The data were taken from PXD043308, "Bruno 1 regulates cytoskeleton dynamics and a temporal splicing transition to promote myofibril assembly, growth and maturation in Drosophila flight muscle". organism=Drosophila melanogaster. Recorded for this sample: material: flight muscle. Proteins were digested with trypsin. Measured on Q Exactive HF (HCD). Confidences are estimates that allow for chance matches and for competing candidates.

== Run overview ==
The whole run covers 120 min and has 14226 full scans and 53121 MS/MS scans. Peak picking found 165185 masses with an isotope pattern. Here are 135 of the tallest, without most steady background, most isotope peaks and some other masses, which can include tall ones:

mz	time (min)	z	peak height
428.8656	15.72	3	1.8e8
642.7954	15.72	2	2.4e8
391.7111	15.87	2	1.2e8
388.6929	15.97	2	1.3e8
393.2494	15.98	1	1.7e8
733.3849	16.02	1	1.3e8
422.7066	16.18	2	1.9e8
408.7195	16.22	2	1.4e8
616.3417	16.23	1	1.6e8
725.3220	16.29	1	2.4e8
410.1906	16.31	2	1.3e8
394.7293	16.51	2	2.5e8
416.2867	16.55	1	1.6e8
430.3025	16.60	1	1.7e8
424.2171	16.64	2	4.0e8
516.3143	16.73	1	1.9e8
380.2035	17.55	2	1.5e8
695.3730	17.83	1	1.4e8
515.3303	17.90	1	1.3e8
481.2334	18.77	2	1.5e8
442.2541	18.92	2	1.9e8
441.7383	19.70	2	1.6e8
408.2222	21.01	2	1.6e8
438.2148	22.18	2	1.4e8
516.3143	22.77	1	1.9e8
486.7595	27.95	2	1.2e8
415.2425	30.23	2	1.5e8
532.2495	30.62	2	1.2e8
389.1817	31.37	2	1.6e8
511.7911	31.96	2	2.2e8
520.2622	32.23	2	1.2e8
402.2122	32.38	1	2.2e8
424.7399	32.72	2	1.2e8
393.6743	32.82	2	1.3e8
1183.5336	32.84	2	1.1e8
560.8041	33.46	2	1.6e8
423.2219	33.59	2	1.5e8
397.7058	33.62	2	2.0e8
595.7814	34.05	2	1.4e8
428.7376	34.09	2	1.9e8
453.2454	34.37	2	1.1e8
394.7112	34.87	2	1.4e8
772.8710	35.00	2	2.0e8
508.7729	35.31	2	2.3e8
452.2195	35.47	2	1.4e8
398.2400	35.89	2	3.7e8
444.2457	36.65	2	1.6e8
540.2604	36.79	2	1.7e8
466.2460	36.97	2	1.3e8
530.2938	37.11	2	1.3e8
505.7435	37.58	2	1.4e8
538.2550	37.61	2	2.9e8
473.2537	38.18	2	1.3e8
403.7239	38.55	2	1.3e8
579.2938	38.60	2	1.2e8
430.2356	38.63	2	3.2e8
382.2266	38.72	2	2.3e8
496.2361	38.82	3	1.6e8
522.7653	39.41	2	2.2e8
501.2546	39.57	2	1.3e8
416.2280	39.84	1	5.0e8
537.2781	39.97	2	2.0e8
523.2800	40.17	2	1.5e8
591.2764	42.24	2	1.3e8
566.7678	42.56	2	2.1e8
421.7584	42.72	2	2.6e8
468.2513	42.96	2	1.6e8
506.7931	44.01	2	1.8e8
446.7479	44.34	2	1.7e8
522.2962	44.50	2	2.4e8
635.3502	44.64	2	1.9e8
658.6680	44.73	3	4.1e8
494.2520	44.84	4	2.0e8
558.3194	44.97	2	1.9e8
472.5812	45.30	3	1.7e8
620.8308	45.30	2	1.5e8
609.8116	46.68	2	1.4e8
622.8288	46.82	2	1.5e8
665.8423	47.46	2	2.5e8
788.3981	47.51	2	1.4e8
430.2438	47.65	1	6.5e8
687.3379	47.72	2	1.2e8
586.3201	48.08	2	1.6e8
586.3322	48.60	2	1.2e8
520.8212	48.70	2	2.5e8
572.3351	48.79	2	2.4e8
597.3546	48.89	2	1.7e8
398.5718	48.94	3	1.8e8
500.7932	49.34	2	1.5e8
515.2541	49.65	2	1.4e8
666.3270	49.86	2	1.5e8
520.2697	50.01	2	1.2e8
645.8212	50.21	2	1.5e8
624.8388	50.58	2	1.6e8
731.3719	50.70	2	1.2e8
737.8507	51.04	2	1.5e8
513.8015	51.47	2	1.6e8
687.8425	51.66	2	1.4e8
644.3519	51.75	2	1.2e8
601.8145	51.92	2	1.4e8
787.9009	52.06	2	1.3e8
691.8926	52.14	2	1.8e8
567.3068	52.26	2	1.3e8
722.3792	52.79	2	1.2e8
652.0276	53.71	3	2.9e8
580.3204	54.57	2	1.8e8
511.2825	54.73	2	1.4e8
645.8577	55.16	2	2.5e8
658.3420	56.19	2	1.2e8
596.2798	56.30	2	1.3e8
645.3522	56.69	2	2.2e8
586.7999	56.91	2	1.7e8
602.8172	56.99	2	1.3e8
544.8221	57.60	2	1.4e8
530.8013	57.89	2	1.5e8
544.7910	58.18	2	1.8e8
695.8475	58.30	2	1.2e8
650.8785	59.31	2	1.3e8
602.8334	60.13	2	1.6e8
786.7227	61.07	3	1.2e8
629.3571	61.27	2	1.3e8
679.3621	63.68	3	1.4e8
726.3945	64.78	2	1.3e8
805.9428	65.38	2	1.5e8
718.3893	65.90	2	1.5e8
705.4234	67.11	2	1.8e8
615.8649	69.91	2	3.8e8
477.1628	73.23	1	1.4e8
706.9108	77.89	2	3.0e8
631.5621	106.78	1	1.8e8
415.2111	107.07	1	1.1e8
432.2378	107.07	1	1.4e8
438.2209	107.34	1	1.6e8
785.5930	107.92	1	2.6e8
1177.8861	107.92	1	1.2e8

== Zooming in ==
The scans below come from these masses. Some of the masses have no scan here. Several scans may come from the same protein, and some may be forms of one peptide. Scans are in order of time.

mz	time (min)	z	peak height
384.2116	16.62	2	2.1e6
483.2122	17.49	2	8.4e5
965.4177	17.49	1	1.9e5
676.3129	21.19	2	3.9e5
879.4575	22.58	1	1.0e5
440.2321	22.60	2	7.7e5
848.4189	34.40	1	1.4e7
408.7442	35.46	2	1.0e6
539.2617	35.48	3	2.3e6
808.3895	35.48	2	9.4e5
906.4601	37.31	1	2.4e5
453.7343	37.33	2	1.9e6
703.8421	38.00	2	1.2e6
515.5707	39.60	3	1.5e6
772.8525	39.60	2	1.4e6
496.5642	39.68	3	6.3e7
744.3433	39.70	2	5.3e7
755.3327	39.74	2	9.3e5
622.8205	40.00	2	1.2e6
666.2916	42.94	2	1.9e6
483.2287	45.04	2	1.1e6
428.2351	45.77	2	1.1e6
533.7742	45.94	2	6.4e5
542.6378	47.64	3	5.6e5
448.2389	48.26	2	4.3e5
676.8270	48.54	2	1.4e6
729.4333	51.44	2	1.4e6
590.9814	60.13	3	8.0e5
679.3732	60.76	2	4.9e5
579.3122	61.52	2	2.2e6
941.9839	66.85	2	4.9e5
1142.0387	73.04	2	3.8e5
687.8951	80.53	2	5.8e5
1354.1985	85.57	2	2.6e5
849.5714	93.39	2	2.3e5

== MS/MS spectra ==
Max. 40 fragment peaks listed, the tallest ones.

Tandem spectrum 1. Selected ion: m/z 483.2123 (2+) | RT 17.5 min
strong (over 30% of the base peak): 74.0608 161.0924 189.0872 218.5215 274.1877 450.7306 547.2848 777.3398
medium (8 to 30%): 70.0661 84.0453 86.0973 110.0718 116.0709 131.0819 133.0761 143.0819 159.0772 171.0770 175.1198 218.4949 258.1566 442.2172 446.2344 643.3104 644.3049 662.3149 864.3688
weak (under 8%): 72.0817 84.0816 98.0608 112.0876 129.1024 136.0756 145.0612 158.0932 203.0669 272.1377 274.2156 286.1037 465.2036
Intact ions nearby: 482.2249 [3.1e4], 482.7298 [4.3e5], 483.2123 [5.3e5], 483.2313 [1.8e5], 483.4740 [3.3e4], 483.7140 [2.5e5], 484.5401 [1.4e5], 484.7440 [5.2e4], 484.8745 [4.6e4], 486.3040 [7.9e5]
Best match: TSDDTGDVR 99%
Peak annotations: 175.1198 = y1, 274.1877 = y2, 446.2344 = y4, 547.2848 = y5, 662.3149 = y6, 777.3398 = y7, 864.3688 = y8, 189.0872 = b2, 158.0932 = y1-NH3, 644.3049 = y6-H2O, 171.0770 = b2-H2O, 286.1037 = b3-H2O, 74.0608 = a1, 161.0924 = a2, 131.0819 = int. TG-CO, 159.0772 = int. TG, 203.0669 = int. SD, 72.0817 = imm V, 112.0876 = imm R-NH3

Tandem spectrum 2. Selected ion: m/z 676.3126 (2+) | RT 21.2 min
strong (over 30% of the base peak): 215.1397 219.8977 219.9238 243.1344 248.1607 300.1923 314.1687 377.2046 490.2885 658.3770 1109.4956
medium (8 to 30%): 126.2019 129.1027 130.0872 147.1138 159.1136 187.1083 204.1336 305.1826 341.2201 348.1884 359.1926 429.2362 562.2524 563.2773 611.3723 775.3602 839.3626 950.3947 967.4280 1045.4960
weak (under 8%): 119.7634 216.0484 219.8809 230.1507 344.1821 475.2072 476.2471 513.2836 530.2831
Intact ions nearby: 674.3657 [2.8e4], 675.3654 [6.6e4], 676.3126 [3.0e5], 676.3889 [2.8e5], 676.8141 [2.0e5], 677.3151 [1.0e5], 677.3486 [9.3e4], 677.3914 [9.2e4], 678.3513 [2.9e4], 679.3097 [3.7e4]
Best match: LEAAQEM[Oxidation]SGNTGK 99%
Peak annotations: 147.1138 = y1, 204.1336 = y2, 305.1826 = y3, 476.2471 = y5, 563.2773 = y6, 839.3626 = y8, 967.4280 = y9, 1109.4956 = y11, 243.1344 = b2, 314.1687 = b3, 129.1027 = y1-H2O, 130.0872 = y1-NH3, 187.1083 = y2-NH3, 775.3602 = y8-CH4SO, 950.3947 = y9-NH3, 475.2072 = y9-H2O 2+, 1045.4960 = y11-CH4SO, 215.1397 = a2

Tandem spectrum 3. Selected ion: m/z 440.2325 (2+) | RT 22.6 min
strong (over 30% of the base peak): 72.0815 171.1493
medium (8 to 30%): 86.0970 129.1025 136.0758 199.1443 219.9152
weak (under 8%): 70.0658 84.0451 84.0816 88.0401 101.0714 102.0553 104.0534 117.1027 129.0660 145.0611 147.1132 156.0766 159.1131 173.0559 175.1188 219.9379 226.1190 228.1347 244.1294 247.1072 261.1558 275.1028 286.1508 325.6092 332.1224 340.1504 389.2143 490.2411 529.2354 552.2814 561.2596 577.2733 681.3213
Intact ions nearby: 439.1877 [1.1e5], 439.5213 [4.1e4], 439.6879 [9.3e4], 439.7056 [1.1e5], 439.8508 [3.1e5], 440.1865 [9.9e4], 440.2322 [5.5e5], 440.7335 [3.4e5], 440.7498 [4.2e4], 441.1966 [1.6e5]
Best match: VVEYGANK 99%
Peak annotations: 147.1132 = y1, 261.1558 = y2, 389.2143 = y4, 552.2814 = y5, 681.3213 = y6, 199.1443 = b2, 129.1025 = y1-H2O, 244.1294 = y2-NH3, 171.1493 = a2, 101.0714 = int. GA-CO, 129.0660 = int. GA, 72.0815 = imm V, 84.0451 = imm E-H2O, 84.0816 = imm K-NH3, 102.0553 = imm E, 136.0758 = imm Y

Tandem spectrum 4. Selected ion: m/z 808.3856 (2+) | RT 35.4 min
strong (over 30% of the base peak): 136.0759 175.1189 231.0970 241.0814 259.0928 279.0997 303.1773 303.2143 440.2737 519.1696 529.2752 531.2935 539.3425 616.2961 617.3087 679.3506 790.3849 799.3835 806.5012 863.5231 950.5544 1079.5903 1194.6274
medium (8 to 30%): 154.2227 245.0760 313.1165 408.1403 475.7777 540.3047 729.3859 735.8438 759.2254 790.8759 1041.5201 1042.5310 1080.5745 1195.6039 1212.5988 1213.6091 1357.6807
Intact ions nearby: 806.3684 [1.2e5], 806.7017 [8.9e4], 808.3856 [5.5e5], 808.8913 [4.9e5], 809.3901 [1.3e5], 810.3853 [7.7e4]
Best match: EEYDESGPGIVHRK 90%
Peak annotations: 303.2143 = y2, 440.2737 = y3, 539.3425 = y4, 806.5012 = y7, 863.5231 = y8, 950.5544 = y9, 475.7777 = y9 2+, 1079.5903 = y10, 540.3047 = y10 2+, 1194.6274 = y11, 1357.6807 = y12, 679.3506 = y12 2+, 259.0928 = b2, 531.2935 = y10-H2O 2+, 241.0814 = b2-H2O, 519.1696 = b4-H2O, 231.0970 = a2, 799.3835 = precursor-H2O 2+, 245.0760 = int. DE, 279.0997 = int. YD, 408.1403 = int. EYD, 136.0759 = imm Y

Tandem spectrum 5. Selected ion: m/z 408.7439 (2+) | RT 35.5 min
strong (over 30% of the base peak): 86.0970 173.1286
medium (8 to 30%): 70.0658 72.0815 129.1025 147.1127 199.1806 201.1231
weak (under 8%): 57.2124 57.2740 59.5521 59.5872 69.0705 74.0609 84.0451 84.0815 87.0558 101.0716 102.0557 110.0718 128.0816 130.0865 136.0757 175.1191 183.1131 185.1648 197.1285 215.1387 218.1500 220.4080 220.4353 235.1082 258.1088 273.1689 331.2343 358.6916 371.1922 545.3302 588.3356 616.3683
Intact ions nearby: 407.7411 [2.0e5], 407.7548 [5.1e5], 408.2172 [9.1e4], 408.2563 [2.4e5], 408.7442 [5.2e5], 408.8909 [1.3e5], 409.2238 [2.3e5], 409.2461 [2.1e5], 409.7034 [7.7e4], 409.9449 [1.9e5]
Best match: SLAPSTIK 40%
Peak annotations: 147.1127 = y1, 545.3302 = y5, 273.1689 = y5 2+, 616.3683 = y6, 201.1231 = b2, 129.1025 = y1-H2O, 130.0865 = y1-NH3, 183.1131 = b2-H2O, 173.1286 = a2, 197.1285 = int. TI-H2O, 215.1387 = int. TI, 70.0658 = imm P, 74.0609 = imm T, 84.0815 = imm K-NH3, 86.0970 = imm L/I

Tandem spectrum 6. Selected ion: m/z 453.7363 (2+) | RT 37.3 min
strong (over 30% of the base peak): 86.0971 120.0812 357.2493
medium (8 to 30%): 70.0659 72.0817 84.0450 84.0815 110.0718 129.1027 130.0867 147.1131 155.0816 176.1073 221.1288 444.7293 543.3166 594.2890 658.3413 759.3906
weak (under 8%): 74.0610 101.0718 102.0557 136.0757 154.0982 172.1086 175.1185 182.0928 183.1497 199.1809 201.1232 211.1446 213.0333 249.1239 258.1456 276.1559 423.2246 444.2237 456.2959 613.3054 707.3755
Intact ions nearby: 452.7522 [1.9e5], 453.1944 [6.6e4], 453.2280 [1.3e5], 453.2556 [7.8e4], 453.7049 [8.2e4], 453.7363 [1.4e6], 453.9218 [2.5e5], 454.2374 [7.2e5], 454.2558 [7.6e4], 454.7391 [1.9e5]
Best match: FTDGEPLK 85%; QAIGNFEK 10%
More than one sequence is compatible with the scan.
Peak annotations, assuming the first: 147.1131 = y1, 357.2493 = y3, 543.3166 = y5, 658.3413 = y6, 759.3906 = y7, 249.1239 = b2, 129.1027 = y1-H2O, 130.0867 = y1-NH3, 221.1288 = a2, 444.7293 = precursor-H2O 2+, 183.1497 = int. PL-CO, 211.1446 = int. PL, 70.0659 = imm P, 74.0610 = imm T, 84.0450 = imm E-H2O, 84.0815 = imm K-NH3, 86.0971 = imm L/I, 102.0557 = imm E, 120.0812 = imm F

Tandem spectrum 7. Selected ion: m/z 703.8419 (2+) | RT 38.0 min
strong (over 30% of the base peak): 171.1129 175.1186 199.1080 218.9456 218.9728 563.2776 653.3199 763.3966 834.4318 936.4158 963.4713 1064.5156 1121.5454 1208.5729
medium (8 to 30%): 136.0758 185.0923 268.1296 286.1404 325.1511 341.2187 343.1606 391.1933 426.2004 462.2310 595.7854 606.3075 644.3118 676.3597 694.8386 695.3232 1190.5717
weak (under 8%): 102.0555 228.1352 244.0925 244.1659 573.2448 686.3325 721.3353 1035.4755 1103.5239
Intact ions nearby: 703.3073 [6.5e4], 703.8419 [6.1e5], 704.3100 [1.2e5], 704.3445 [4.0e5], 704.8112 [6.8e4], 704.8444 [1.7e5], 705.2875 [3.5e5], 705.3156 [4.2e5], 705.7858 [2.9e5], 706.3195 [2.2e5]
Best match: TPSGTEASLTASER 99%
Peak annotations: 175.1186 = y1, 391.1933 = y3, 462.2310 = y4, 563.2776 = y5, 676.3597 = y6, 763.3966 = y7, 834.4318 = y8, 963.4713 = y9, 1064.5156 = y10, 1121.5454 = y11, 1208.5729 = y12, 653.3199 = y13 2+, 199.1080 = b2, 286.1404 = b3, 343.1606 = b4, 573.2448 = b6, 1103.5239 = b12, 1190.5717 = y12-H2O, 595.7854 = y12-H2O 2+, 644.3118 = y13-H2O 2+, 268.1296 = b3-H2O, 325.1511 = b4-H2O, 426.2004 = b5-H2O, 171.1129 = a2, 694.8386 = precursor-H2O 2+, 695.3232 = precursor-NH3 2+, 185.0923 = int. PS, 102.0555 = imm E

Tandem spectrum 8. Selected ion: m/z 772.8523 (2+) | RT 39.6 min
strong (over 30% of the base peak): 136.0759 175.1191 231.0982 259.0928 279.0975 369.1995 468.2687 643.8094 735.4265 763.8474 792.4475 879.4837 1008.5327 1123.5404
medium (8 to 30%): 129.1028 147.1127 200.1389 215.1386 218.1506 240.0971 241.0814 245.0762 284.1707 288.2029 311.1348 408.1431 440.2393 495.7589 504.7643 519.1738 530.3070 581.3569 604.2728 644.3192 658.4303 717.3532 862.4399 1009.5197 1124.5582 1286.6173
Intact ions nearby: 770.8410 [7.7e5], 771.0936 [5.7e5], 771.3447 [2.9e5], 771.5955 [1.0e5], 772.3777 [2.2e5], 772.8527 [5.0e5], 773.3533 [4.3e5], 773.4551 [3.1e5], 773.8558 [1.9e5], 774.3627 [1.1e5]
Against scan 4, the neutral mass is about 71.07 Da lighter. Recurring here: scan 4's b2. Moved by the same mass: that scan's y3 to 369.1995 (y2 here), y4 to 468.2687 (y3 here), y7 to 735.4265 (y6 here), y8 to 792.4475 (y7 here), y9 to 879.4837 (y8 here).
Best match: EEYDESGPGIVH[Carbamidomethyl]R 90%
Peak annotations: 175.1191 = y1, 369.1995 = y2, 468.2687 = y3, 581.3569 = y4, 735.4265 = y6, 792.4475 = y7, 879.4837 = y8, 440.2393 = y8 2+, 1008.5327 = y9, 504.7643 = y9 2+, 1123.5404 = y10, 1286.6173 = y11, 643.8094 = y11 2+, 259.0928 = b2, 495.7589 = y9-H2O 2+, 241.0814 = b2-H2O, 519.1738 = b4-H2O, 231.0982 = a2, 763.8474 = precursor-H2O 2+, 245.0762 = int. DE, 279.0975 = int. YD, 408.1431 = int. EYD, 136.0759 = imm Y

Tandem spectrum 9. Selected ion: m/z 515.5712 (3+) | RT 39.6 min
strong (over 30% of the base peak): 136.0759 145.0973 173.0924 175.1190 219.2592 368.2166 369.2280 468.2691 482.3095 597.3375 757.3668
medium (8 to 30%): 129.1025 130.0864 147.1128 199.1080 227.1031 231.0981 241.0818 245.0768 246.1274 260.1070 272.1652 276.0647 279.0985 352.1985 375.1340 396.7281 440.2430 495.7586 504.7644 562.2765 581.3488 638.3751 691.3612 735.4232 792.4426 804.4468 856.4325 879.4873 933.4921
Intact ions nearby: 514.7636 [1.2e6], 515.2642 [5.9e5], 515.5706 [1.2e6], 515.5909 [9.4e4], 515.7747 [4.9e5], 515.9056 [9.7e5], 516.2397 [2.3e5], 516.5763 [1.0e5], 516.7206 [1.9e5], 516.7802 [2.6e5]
Same neutral mass as scan 8, in a different charge state and at about the same time. Recurring here: scan 8's y1, y3, y4, y6, y7, y8, y8 2+ and y9 2+.
Best match: EEYDESGPGIVH[Carbamidomethyl]R 75%
Peak annotations: 175.1190 = y1, 468.2691 = y3, 581.3488 = y4, 638.3751 = y5, 735.4232 = y6, 368.2166 = y6 2+, 792.4426 = y7, 396.7281 = y7 2+, 879.4873 = y8, 440.2430 = y8 2+, 504.7644 = y9 2+, 562.2765 = y10 2+, 495.7586 = y9-H2O 2+, 241.0818 = b2-H2O, 231.0981 = a2, 136.0759 = imm Y

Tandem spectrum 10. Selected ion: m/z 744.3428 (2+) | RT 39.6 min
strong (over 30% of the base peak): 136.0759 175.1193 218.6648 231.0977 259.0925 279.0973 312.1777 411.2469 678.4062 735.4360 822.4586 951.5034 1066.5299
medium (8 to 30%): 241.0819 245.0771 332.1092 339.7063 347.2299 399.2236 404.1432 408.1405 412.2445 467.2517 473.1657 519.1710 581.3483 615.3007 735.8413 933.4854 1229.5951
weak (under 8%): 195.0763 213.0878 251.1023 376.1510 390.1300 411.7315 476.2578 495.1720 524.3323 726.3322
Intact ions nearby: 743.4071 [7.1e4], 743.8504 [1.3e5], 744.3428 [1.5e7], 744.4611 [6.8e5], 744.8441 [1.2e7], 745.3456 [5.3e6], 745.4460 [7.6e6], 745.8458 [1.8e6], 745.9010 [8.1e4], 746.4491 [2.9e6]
Against scan 8, the neutral mass is about 57.02 Da lighter. Shared peaks include that scan's b2 and y1. Shifted by that mass: scan 8's y2 to 312.1777, y3 to 411.2469, y4 to 524.3323, y6 to 678.4062, y8 to 822.4586.
Best match: EEYDESGPGIVHR 99%
Peak annotations: 175.1193 = y1, 312.1777 = y2, 411.2469 = y3, 524.3323 = y4, 581.3483 = y5, 678.4062 = y6, 339.7063 = y6 2+, 822.4586 = y8, 411.7315 = y8 2+, 951.5034 = y9, 476.2578 = y9 2+, 1066.5299 = y10, 1229.5951 = y11, 615.3007 = y11 2+, 259.0925 = b2, 933.4854 = y9-H2O, 467.2517 = y9-H2O 2+, 241.0819 = b2-H2O, 404.1432 = b3-H2O, 519.1710 = b4-H2O, 231.0977 = a2, 245.0771 = int. DE, 251.1023 = int. YD-CO, 279.0973 = int. YD, 332.1092 = int. DES, 390.1300 = int. EYD-H2O, 408.1405 = int. EYD, 495.1720 = int. YDES, 136.0759 = imm Y

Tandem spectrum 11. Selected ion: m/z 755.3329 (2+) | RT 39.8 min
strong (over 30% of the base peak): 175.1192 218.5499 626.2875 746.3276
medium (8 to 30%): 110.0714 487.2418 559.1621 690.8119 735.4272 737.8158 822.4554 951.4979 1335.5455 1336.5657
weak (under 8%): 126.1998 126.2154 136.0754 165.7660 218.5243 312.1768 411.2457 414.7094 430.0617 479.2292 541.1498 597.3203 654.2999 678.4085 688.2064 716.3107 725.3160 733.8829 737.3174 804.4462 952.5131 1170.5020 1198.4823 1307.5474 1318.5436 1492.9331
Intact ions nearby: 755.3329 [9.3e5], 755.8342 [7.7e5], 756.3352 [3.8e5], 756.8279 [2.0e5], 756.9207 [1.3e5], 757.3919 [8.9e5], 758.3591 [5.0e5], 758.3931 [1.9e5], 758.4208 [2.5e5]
Best match: none found

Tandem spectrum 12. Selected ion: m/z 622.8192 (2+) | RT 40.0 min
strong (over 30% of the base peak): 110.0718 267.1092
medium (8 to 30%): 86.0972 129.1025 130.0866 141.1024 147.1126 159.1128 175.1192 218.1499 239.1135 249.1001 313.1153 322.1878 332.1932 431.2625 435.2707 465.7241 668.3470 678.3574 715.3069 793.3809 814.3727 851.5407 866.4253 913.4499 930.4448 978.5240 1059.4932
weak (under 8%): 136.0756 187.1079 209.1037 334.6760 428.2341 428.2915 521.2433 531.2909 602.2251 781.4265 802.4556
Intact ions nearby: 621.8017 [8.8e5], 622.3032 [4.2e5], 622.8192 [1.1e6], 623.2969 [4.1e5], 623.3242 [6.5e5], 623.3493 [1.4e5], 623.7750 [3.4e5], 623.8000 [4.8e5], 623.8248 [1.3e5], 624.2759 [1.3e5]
Best match: HEGDYLVVNAK 99%
Peak annotations: 147.1126 = y1, 218.1499 = y2, 332.1932 = y3, 431.2625 = y4, 978.5240 = y9, 267.1092 = b2, 602.2251 = b5, 715.3069 = b6, 814.3727 = b7, 913.4499 = b8, 129.1025 = y1-H2O, 130.0866 = y1-NH3, 249.1001 = b2-H2O, 239.1135 = a2, 86.0972 = imm L/I, 110.0718 = imm H, 136.0756 = imm Y

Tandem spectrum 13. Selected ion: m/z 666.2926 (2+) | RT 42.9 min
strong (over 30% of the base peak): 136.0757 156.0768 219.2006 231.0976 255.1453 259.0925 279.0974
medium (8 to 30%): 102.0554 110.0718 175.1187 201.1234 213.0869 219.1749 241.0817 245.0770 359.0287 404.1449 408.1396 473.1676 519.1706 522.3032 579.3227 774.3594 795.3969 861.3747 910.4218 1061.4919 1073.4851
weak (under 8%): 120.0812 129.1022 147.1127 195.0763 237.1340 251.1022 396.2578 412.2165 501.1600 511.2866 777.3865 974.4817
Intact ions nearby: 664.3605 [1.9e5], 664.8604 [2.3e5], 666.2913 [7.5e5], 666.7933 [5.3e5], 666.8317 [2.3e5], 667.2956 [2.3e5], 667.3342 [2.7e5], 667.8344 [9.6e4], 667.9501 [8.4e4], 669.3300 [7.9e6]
Relative to scan 10, the neutral mass is about 156.10 Da lighter. Recurring here: scan 10's b2. Shifted by that mass: scan 10's y2 to 156.0768 (y1 here), y3 to 255.1453 (y2 here), y6 to 522.3032 (y5 here), y9 to 795.3969 (y8 here), y10 to 910.4218 (y9 here).
Best match: EEYDESGPGIVH 99%
Peak annotations: 156.0768 = y1, 255.1453 = y2, 522.3032 = y5, 579.3227 = y6, 795.3969 = y8, 910.4218 = y9, 1073.4851 = y10, 259.0925 = b2, 237.1340 = y2-H2O, 777.3865 = y8-H2O, 241.0817 = b2-H2O, 404.1449 = b3-H2O, 519.1706 = b4-H2O, 102.0554 = a1, 231.0976 = a2, 245.0770 = int. DE, 251.1022 = int. YD-CO, 279.0974 = int. YD, 408.1396 = int. EYD, 110.0718 = imm H, 136.0757 = imm Y

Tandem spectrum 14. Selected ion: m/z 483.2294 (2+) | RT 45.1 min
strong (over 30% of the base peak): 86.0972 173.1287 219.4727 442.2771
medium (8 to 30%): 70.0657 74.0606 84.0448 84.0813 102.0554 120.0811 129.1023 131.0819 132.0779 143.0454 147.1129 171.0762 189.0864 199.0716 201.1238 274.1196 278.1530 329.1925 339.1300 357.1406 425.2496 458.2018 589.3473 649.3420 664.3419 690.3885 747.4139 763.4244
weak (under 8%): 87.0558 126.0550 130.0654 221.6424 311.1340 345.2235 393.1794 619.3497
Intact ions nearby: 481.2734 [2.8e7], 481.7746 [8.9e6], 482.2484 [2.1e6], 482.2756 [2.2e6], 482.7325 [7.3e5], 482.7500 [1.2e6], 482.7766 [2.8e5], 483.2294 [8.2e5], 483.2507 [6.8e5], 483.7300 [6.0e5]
Best match: DWGAGGQFK 50%
Peak annotations: 147.1129 = y1, 664.3419 = y7, 129.1023 = y1-H2O, 274.1196 = a2, 84.0448 = imm Q-NH3, 84.0813 = imm K-NH3, 120.0811 = imm F

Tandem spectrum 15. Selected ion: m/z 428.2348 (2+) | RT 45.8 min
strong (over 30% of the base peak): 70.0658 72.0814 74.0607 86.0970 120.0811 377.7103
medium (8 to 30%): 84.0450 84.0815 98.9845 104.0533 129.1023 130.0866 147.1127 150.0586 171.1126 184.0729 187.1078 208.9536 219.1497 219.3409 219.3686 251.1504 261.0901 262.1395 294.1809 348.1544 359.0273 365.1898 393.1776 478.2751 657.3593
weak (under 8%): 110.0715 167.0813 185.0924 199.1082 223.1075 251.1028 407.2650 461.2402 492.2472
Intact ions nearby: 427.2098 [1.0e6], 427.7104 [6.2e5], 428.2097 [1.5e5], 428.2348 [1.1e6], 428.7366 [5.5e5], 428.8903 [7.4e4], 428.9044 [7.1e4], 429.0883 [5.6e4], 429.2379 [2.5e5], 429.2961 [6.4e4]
Best match: TPSYIFK 99%
Peak annotations: 147.1127 = y1, 294.1809 = y2, 407.2650 = y3, 657.3593 = y5, 377.7103 = y6 2+, 199.1082 = b2, 129.1023 = y1-H2O, 130.0866 = y1-NH3, 74.0607 = a1, 171.1126 = a2, 167.0813 = int. PS-H2O, 185.0924 = int. PS, 223.1075 = int. SY-CO, 251.1028 = int. SY, 348.1544 = int. PSY, 461.2402 = int. PSYI, 70.0658 = imm P, 84.0815 = imm K-NH3, 86.0970 = imm L/I, 120.0811 = imm F

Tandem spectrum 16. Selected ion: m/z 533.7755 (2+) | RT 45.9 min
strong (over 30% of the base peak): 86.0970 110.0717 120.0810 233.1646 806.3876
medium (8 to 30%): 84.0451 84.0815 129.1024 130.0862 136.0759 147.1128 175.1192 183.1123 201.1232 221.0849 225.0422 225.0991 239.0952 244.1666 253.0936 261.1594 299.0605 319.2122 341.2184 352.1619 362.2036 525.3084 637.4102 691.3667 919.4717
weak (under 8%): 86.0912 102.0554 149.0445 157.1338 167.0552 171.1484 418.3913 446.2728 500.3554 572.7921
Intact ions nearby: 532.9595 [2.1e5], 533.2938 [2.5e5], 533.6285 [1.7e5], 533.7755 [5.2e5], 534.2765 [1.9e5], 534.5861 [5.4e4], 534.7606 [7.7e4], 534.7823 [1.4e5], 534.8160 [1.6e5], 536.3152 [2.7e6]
Best match: FLDSELNTK 99%
Peak annotations: 147.1128 = y1, 362.2036 = y3, 691.3667 = y6, 806.3876 = y7, 919.4717 = y8, 261.1594 = b2, 129.1024 = y1-H2O, 130.0862 = y1-NH3, 233.1646 = a2, 84.0451 = imm E-H2O, 84.0815 = imm K-NH3, 86.0970 = imm L/I, 102.0554 = imm E, 120.0810 = imm F

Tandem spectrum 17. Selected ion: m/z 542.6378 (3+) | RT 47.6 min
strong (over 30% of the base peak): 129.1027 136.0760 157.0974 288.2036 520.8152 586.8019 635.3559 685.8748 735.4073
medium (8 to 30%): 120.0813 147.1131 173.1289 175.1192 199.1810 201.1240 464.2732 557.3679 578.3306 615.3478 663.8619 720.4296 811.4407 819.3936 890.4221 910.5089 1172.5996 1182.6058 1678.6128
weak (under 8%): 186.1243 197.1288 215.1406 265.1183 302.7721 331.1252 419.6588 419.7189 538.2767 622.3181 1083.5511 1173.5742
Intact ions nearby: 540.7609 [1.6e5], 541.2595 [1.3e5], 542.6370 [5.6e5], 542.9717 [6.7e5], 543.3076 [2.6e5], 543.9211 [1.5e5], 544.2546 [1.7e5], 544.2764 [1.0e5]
Best match: GVVTNDIVGRPTEIR 99%
Peak annotations: 175.1192 = y1, 288.2036 = y2, 615.3478 = y5, 464.2732 = y8 2+, 520.8152 = y9 2+, 578.3306 = y10 2+, 635.3559 = y11 2+, 685.8748 = y12 2+, 735.4073 = y13 2+, 157.0974 = b2, 811.4407 = y7-NH3, 910.5089 = y8-NH3, 129.1027 = a2, 173.1289 = int. VT-CO, 201.1240 = int. VT, 331.1252 = int. TND

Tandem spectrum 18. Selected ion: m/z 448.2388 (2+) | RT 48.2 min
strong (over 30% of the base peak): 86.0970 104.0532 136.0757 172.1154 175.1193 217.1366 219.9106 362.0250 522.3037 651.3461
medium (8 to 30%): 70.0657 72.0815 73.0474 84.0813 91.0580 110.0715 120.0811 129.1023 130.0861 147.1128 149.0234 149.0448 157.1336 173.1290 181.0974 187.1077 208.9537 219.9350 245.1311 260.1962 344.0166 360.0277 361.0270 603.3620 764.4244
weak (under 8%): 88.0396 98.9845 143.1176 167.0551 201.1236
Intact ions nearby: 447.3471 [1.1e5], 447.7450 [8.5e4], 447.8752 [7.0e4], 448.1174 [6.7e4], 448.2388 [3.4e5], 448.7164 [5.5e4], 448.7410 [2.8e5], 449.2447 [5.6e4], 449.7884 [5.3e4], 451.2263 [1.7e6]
Best match: MLEYALR 98%
Peak annotations: 175.1193 = y1, 522.3037 = y4, 651.3461 = y5, 764.4244 = y6, 245.1311 = b2, 217.1366 = a2, 86.0970 = imm L/I, 104.0532 = imm M, 136.0757 = imm Y

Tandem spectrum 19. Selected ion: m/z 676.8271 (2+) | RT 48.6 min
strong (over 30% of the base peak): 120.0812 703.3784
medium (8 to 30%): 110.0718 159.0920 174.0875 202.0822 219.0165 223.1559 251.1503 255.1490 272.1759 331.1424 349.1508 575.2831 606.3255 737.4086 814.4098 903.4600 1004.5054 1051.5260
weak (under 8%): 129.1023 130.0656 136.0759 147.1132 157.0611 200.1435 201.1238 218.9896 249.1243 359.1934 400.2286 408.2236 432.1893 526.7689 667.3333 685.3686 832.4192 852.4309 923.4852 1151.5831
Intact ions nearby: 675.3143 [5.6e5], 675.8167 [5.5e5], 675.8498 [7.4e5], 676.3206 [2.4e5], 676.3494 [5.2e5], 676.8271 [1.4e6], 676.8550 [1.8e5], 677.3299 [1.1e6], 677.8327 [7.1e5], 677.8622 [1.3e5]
Best match: NSFTAEPPTGGFK 99%
Peak annotations: 147.1132 = y1, 408.2236 = y4, 606.3255 = y6, 703.3784 = y7, 832.4192 = y8, 903.4600 = y9, 1004.5054 = y10, 1151.5831 = y11, 202.0822 = b2, 349.1508 = b3, 129.1023 = y1-H2O, 685.3686 = y7-H2O, 814.4098 = y8-H2O, 331.1424 = b3-H2O, 432.1893 = b4-H2O, 174.0875 = a2, 249.1243 = int. FT, 120.0812 = imm F

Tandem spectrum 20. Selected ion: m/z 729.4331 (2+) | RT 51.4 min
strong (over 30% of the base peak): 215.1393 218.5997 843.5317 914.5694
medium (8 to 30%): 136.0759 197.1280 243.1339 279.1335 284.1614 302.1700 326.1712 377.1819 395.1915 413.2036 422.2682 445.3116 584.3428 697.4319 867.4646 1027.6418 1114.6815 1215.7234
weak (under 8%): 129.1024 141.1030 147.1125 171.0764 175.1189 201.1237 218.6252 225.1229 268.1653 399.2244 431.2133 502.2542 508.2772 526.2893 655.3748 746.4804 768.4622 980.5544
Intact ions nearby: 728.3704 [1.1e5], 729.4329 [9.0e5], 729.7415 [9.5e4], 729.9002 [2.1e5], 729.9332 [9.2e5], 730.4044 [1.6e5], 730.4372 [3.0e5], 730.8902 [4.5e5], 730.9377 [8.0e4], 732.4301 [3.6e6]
Best match: EITSLAPSTIK[Carbamidomethyl]IK 75%
Peak annotations: 147.1125 = y1, 445.3116 = y3, 746.4804 = y6, 843.5317 = y7, 422.2682 = y7 2+, 914.5694 = y8, 1027.6418 = y9, 1114.6815 = y10, 1215.7234 = y11, 243.1339 = b2, 431.2133 = b4, 129.1024 = y1-H2O, 225.1229 = b2-H2O, 326.1712 = b3-H2O, 413.2036 = b4-H2O, 526.2893 = b5-H2O, 215.1393 = a2, 201.1237 = int. SL, 284.1614 = int. ITS-H2O, 302.1700 = int. ITS, 399.2244 = int. PSTI, 584.3428 = int. PSTIK[Carbamidomethyl]

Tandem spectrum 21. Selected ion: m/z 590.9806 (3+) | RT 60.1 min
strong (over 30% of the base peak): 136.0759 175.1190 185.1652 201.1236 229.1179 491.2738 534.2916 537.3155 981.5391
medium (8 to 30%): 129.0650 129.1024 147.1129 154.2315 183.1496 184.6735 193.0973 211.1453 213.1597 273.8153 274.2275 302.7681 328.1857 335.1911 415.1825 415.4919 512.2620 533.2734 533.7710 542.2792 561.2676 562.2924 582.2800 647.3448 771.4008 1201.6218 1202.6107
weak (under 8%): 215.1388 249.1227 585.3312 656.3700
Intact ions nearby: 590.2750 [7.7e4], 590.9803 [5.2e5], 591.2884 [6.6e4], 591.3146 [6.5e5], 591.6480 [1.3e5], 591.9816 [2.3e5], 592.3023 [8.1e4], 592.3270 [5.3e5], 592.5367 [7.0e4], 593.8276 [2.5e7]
Best match: VLDLEGYPIDAHLSTK 99%
Peak annotations: 147.1129 = y1, 335.1911 = y3, 585.3312 = y5, 656.3700 = y6, 771.4008 = y7, 981.5391 = y9, 491.2738 = y9 2+, 1201.6218 = y11, 213.1597 = b2, 328.1857 = b3, 129.1024 = y1-H2O, 185.1652 = a2, 183.1496 = int. PI-CO, 201.1236 = int. LS, 211.1453 = int. PI, 229.1179 = int. LD, 415.1825 = int. DLEG, 136.0759 = imm Y

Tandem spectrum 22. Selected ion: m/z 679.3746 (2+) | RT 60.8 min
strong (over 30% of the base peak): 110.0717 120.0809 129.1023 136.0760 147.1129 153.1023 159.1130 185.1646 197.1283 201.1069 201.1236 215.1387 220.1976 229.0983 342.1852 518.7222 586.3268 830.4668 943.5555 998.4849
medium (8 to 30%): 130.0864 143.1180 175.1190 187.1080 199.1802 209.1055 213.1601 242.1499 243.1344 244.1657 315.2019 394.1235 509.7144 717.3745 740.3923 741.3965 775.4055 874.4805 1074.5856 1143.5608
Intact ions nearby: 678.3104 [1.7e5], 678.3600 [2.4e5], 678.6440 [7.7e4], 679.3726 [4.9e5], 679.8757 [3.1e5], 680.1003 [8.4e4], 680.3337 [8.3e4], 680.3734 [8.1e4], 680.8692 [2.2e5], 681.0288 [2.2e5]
Best match: SVPMLLEENVVK 99%
Peak annotations: 147.1129 = y1, 717.3745 = y6, 830.4668 = y7, 943.5555 = y8, 1074.5856 = y9, 586.3268 = y10 2+, 187.1080 = b2, 129.1023 = y1-H2O, 130.0864 = y1-NH3, 159.1130 = a2, 342.1852 = int. PML

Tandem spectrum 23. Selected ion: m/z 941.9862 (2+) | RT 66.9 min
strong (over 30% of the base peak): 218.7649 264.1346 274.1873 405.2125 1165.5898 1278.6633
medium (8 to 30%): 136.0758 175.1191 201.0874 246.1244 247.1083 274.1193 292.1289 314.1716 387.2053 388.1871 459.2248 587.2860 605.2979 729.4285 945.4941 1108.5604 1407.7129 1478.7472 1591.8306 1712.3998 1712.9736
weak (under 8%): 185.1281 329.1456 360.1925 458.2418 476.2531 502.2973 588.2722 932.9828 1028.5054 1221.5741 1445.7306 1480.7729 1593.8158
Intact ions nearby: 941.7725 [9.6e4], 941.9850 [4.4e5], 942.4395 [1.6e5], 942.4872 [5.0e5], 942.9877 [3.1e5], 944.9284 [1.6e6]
Best match: QYLAEIGYTDNIIDVR 99%
Peak annotations: 175.1191 = y1, 274.1873 = y2, 502.2973 = y4, 729.4285 = y6, 945.4941 = y8, 1108.5604 = y9, 1165.5898 = y10, 1278.6633 = y11, 1407.7129 = y12, 1478.7472 = y13, 1591.8306 = y14, 292.1289 = b2, 405.2125 = b3, 476.2531 = b4, 605.2979 = b5, 274.1193 = b2-H2O, 387.2053 = b3-H2O, 388.1871 = b3-NH3, 458.2418 = b4-H2O, 459.2248 = b4-NH3, 587.2860 = b5-H2O, 588.2722 = b5-NH3, 264.1346 = a2, 932.9828 = precursor-H2O 2+, 185.1281 = int. LA, 201.0874 = int. AE, 314.1716 = int. LAE, 136.0758 = imm Y

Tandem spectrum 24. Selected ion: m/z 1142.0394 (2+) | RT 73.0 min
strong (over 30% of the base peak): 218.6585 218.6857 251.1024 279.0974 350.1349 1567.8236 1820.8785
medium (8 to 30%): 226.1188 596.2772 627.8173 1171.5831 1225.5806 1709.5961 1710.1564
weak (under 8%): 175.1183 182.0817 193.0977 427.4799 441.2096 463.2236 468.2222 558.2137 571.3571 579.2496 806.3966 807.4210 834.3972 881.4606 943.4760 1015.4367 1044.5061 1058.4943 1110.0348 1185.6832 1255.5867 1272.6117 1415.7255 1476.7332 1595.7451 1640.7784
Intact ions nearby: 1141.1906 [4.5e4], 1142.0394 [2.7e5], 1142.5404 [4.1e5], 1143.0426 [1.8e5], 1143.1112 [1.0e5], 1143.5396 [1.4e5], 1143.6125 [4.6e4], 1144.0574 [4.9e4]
Best match: DYALPQGNAQPLHDITFGYY 90%
Peak annotations: 182.0817 = y1, 1015.4367 = y8, 1225.5806 = y10, 1595.7451 = y14, 1820.8785 = y16, 279.0974 = b2, 350.1349 = b3, 463.2236 = b4, 1058.4943 = b10, 251.1024 = a2, 226.1188 = int. PQ, 468.2222 = int. PQGNA, 596.2772 = int. PQGNAQ

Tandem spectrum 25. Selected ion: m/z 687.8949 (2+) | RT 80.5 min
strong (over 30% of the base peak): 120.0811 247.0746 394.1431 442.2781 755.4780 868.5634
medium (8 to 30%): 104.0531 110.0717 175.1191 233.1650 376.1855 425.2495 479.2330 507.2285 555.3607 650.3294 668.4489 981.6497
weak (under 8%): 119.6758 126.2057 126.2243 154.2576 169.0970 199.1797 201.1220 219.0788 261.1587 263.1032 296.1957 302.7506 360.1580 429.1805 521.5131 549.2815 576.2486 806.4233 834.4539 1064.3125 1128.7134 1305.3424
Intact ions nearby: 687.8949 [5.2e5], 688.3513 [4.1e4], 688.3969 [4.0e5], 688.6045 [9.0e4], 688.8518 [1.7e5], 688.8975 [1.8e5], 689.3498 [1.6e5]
Best match: MDFILSILPAVR 99%
Peak annotations: 175.1191 = y1, 442.2781 = y4, 555.3607 = y5, 668.4489 = y6, 755.4780 = y7, 868.5634 = y8, 981.6497 = y9, 1128.7134 = y10, 247.0746 = b2, 394.1431 = b3, 507.2285 = b4, 425.2495 = y4-NH3, 219.0788 = a2, 479.2330 = a4, 169.0970 = int. PA, 201.1220 = int. LS, 233.1650 = int. FI-CO, 261.1587 = int. FI, 263.1032 = int. DF, 376.1855 = int. DFI, 104.0531 = imm M, 120.0811 = imm F

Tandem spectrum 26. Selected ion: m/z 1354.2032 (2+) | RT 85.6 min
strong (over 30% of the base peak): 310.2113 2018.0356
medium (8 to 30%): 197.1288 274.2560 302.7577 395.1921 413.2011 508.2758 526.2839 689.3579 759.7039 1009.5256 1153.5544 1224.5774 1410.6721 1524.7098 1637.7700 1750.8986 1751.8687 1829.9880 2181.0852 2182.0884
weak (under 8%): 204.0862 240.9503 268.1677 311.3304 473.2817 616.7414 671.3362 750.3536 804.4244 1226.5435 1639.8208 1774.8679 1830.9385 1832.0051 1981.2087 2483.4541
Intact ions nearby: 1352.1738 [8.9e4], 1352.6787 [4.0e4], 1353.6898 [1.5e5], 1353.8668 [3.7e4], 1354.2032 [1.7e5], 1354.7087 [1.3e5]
Best match: SEPVLYPGLILNWAGYEVTSGGVER picked at isotope +1 90%
Peak annotations: 804.4244 = y8, 1153.5544 = y11, 1224.5774 = y12, 1410.6721 = y13, 1524.7098 = y14, 1637.7700 = y15, 1750.8986 = y16, 2018.0356 = y19, 1009.5256 = y19 2+, 2181.0852 = y20, 413.2011 = b4, 526.2839 = b5, 689.3579 = b6, 395.1921 = b4-H2O, 508.2758 = b5-H2O, 671.3362 = b6-H2O, 197.1288 = int. PV, 268.1677 = int. PGL, 310.2113 = int. PVL, 2182.0884 = y20 M+1

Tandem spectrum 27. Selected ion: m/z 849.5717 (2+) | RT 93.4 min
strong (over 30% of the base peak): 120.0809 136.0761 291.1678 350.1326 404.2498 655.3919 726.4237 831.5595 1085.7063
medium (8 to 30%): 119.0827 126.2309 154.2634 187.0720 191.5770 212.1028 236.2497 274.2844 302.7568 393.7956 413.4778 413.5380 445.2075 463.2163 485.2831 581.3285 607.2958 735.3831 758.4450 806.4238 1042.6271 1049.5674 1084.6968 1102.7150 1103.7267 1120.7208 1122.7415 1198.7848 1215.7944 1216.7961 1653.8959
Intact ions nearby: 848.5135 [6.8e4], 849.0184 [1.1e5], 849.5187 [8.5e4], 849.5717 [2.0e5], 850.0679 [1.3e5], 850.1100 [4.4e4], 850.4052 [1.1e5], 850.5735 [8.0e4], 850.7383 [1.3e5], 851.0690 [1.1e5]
Best match: unknown

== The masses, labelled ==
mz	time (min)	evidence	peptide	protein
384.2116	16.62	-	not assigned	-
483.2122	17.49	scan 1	TSDDTGDVR	uif
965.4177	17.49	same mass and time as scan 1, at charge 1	TSDDTGDVR	uif
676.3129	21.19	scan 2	LEAAQEM[Oxidation]SGNTGK	Cka
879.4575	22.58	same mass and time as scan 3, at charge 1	VVEYGANK	Cpr97Ea
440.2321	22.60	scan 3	VVEYGANK	Cpr97Ea
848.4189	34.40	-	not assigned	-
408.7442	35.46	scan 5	SLAPSTIK (only a guess)	Act57B, if the peptide is right
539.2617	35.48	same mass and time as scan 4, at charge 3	EEYDESGPGIVHRK	Act57B
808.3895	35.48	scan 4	EEYDESGPGIVHRK	Act57B
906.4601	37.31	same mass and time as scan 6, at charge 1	FTDGEPLK	uif
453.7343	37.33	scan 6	FTDGEPLK	uif
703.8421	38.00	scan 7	TPSGTEASLTASER	CG9393
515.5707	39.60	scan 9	EEYDESGPGIVH[Carbamidomethyl]R (uncertain)	Act57B, if the peptide is right
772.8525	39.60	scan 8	EEYDESGPGIVH[Carbamidomethyl]R	Act57B
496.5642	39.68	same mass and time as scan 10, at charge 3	EEYDESGPGIVHR	Act57B
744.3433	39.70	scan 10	EEYDESGPGIVHR	Act57B
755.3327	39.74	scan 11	not assigned	-
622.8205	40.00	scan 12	HEGDYLVVNAK	CG9393
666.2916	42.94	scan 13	EEYDESGPGIVH	Act57B
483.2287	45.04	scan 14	DWGAGGQFK (uncertain)	uif, if the peptide is right
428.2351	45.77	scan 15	TPSYIFK	uif
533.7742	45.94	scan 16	FLDSELNTK	CG9393
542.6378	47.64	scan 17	GVVTNDIVGRPTEIR	uif
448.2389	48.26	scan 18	MLEYALR	Cka
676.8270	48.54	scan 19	NSFTAEPPTGGFK	uif
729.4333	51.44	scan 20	EITSLAPSTIK[Carbamidomethyl]IK (uncertain)	Act57B, if the peptide is right
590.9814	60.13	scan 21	VLDLEGYPIDAHLSTK	CG9393
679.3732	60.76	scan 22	SVPMLLEENVVK	uif
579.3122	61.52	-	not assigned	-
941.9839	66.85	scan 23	QYLAEIGYTDNIIDVR	Cka
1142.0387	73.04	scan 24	DYALPQGNAQPLHDITFGYY	Cpr97Ea
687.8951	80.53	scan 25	MDFILSILPAVR	uif
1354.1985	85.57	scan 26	SEPVLYPGLILNWAGYEVTSGGVER picked at isotope +1	uif
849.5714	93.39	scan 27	not assigned	-

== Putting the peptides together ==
- Scans 1, 6, 15, 17, 19, 22, 25 and 26: 8 peptides of Uninflatable, isoform C (uif, E1JHA6). These scans cover residues 1365-1379, 1517-1523, 1585-1593, 1670-1677, 1761-1784, 1932-1944 and 2750-2774 of its 3589 residues. Scan 14 may belong here too.
- Scans 2, 18 and 23: 3 peptides of Connector of kinase to AP-1, isoform E (Cka, D3DML3). These scans cover residues 154-160, 219-234 and 622-634 of its 749 residues.
- Scans 3 and 24: 2 peptides of RH40749p (Cpr97Ea, Q6NR62). These scans cover residues 109-116 and 347-366 of its 366 residues.
- Scans 4, 8, 10 and 13: 3 peptides of Actin-57B (Act57B, P53501). These scans cover residues 361-374 of its 376 residues. Scans 5, 9 and 20 may belong here too.
- Scans 7, 12, 16 and 21: 4 peptides of Metaxin-1 homolog (CG9393, Q9VHB6). These scans cover residues 74-89, 167-177, 257-270 and 272-280 of its 327 residues.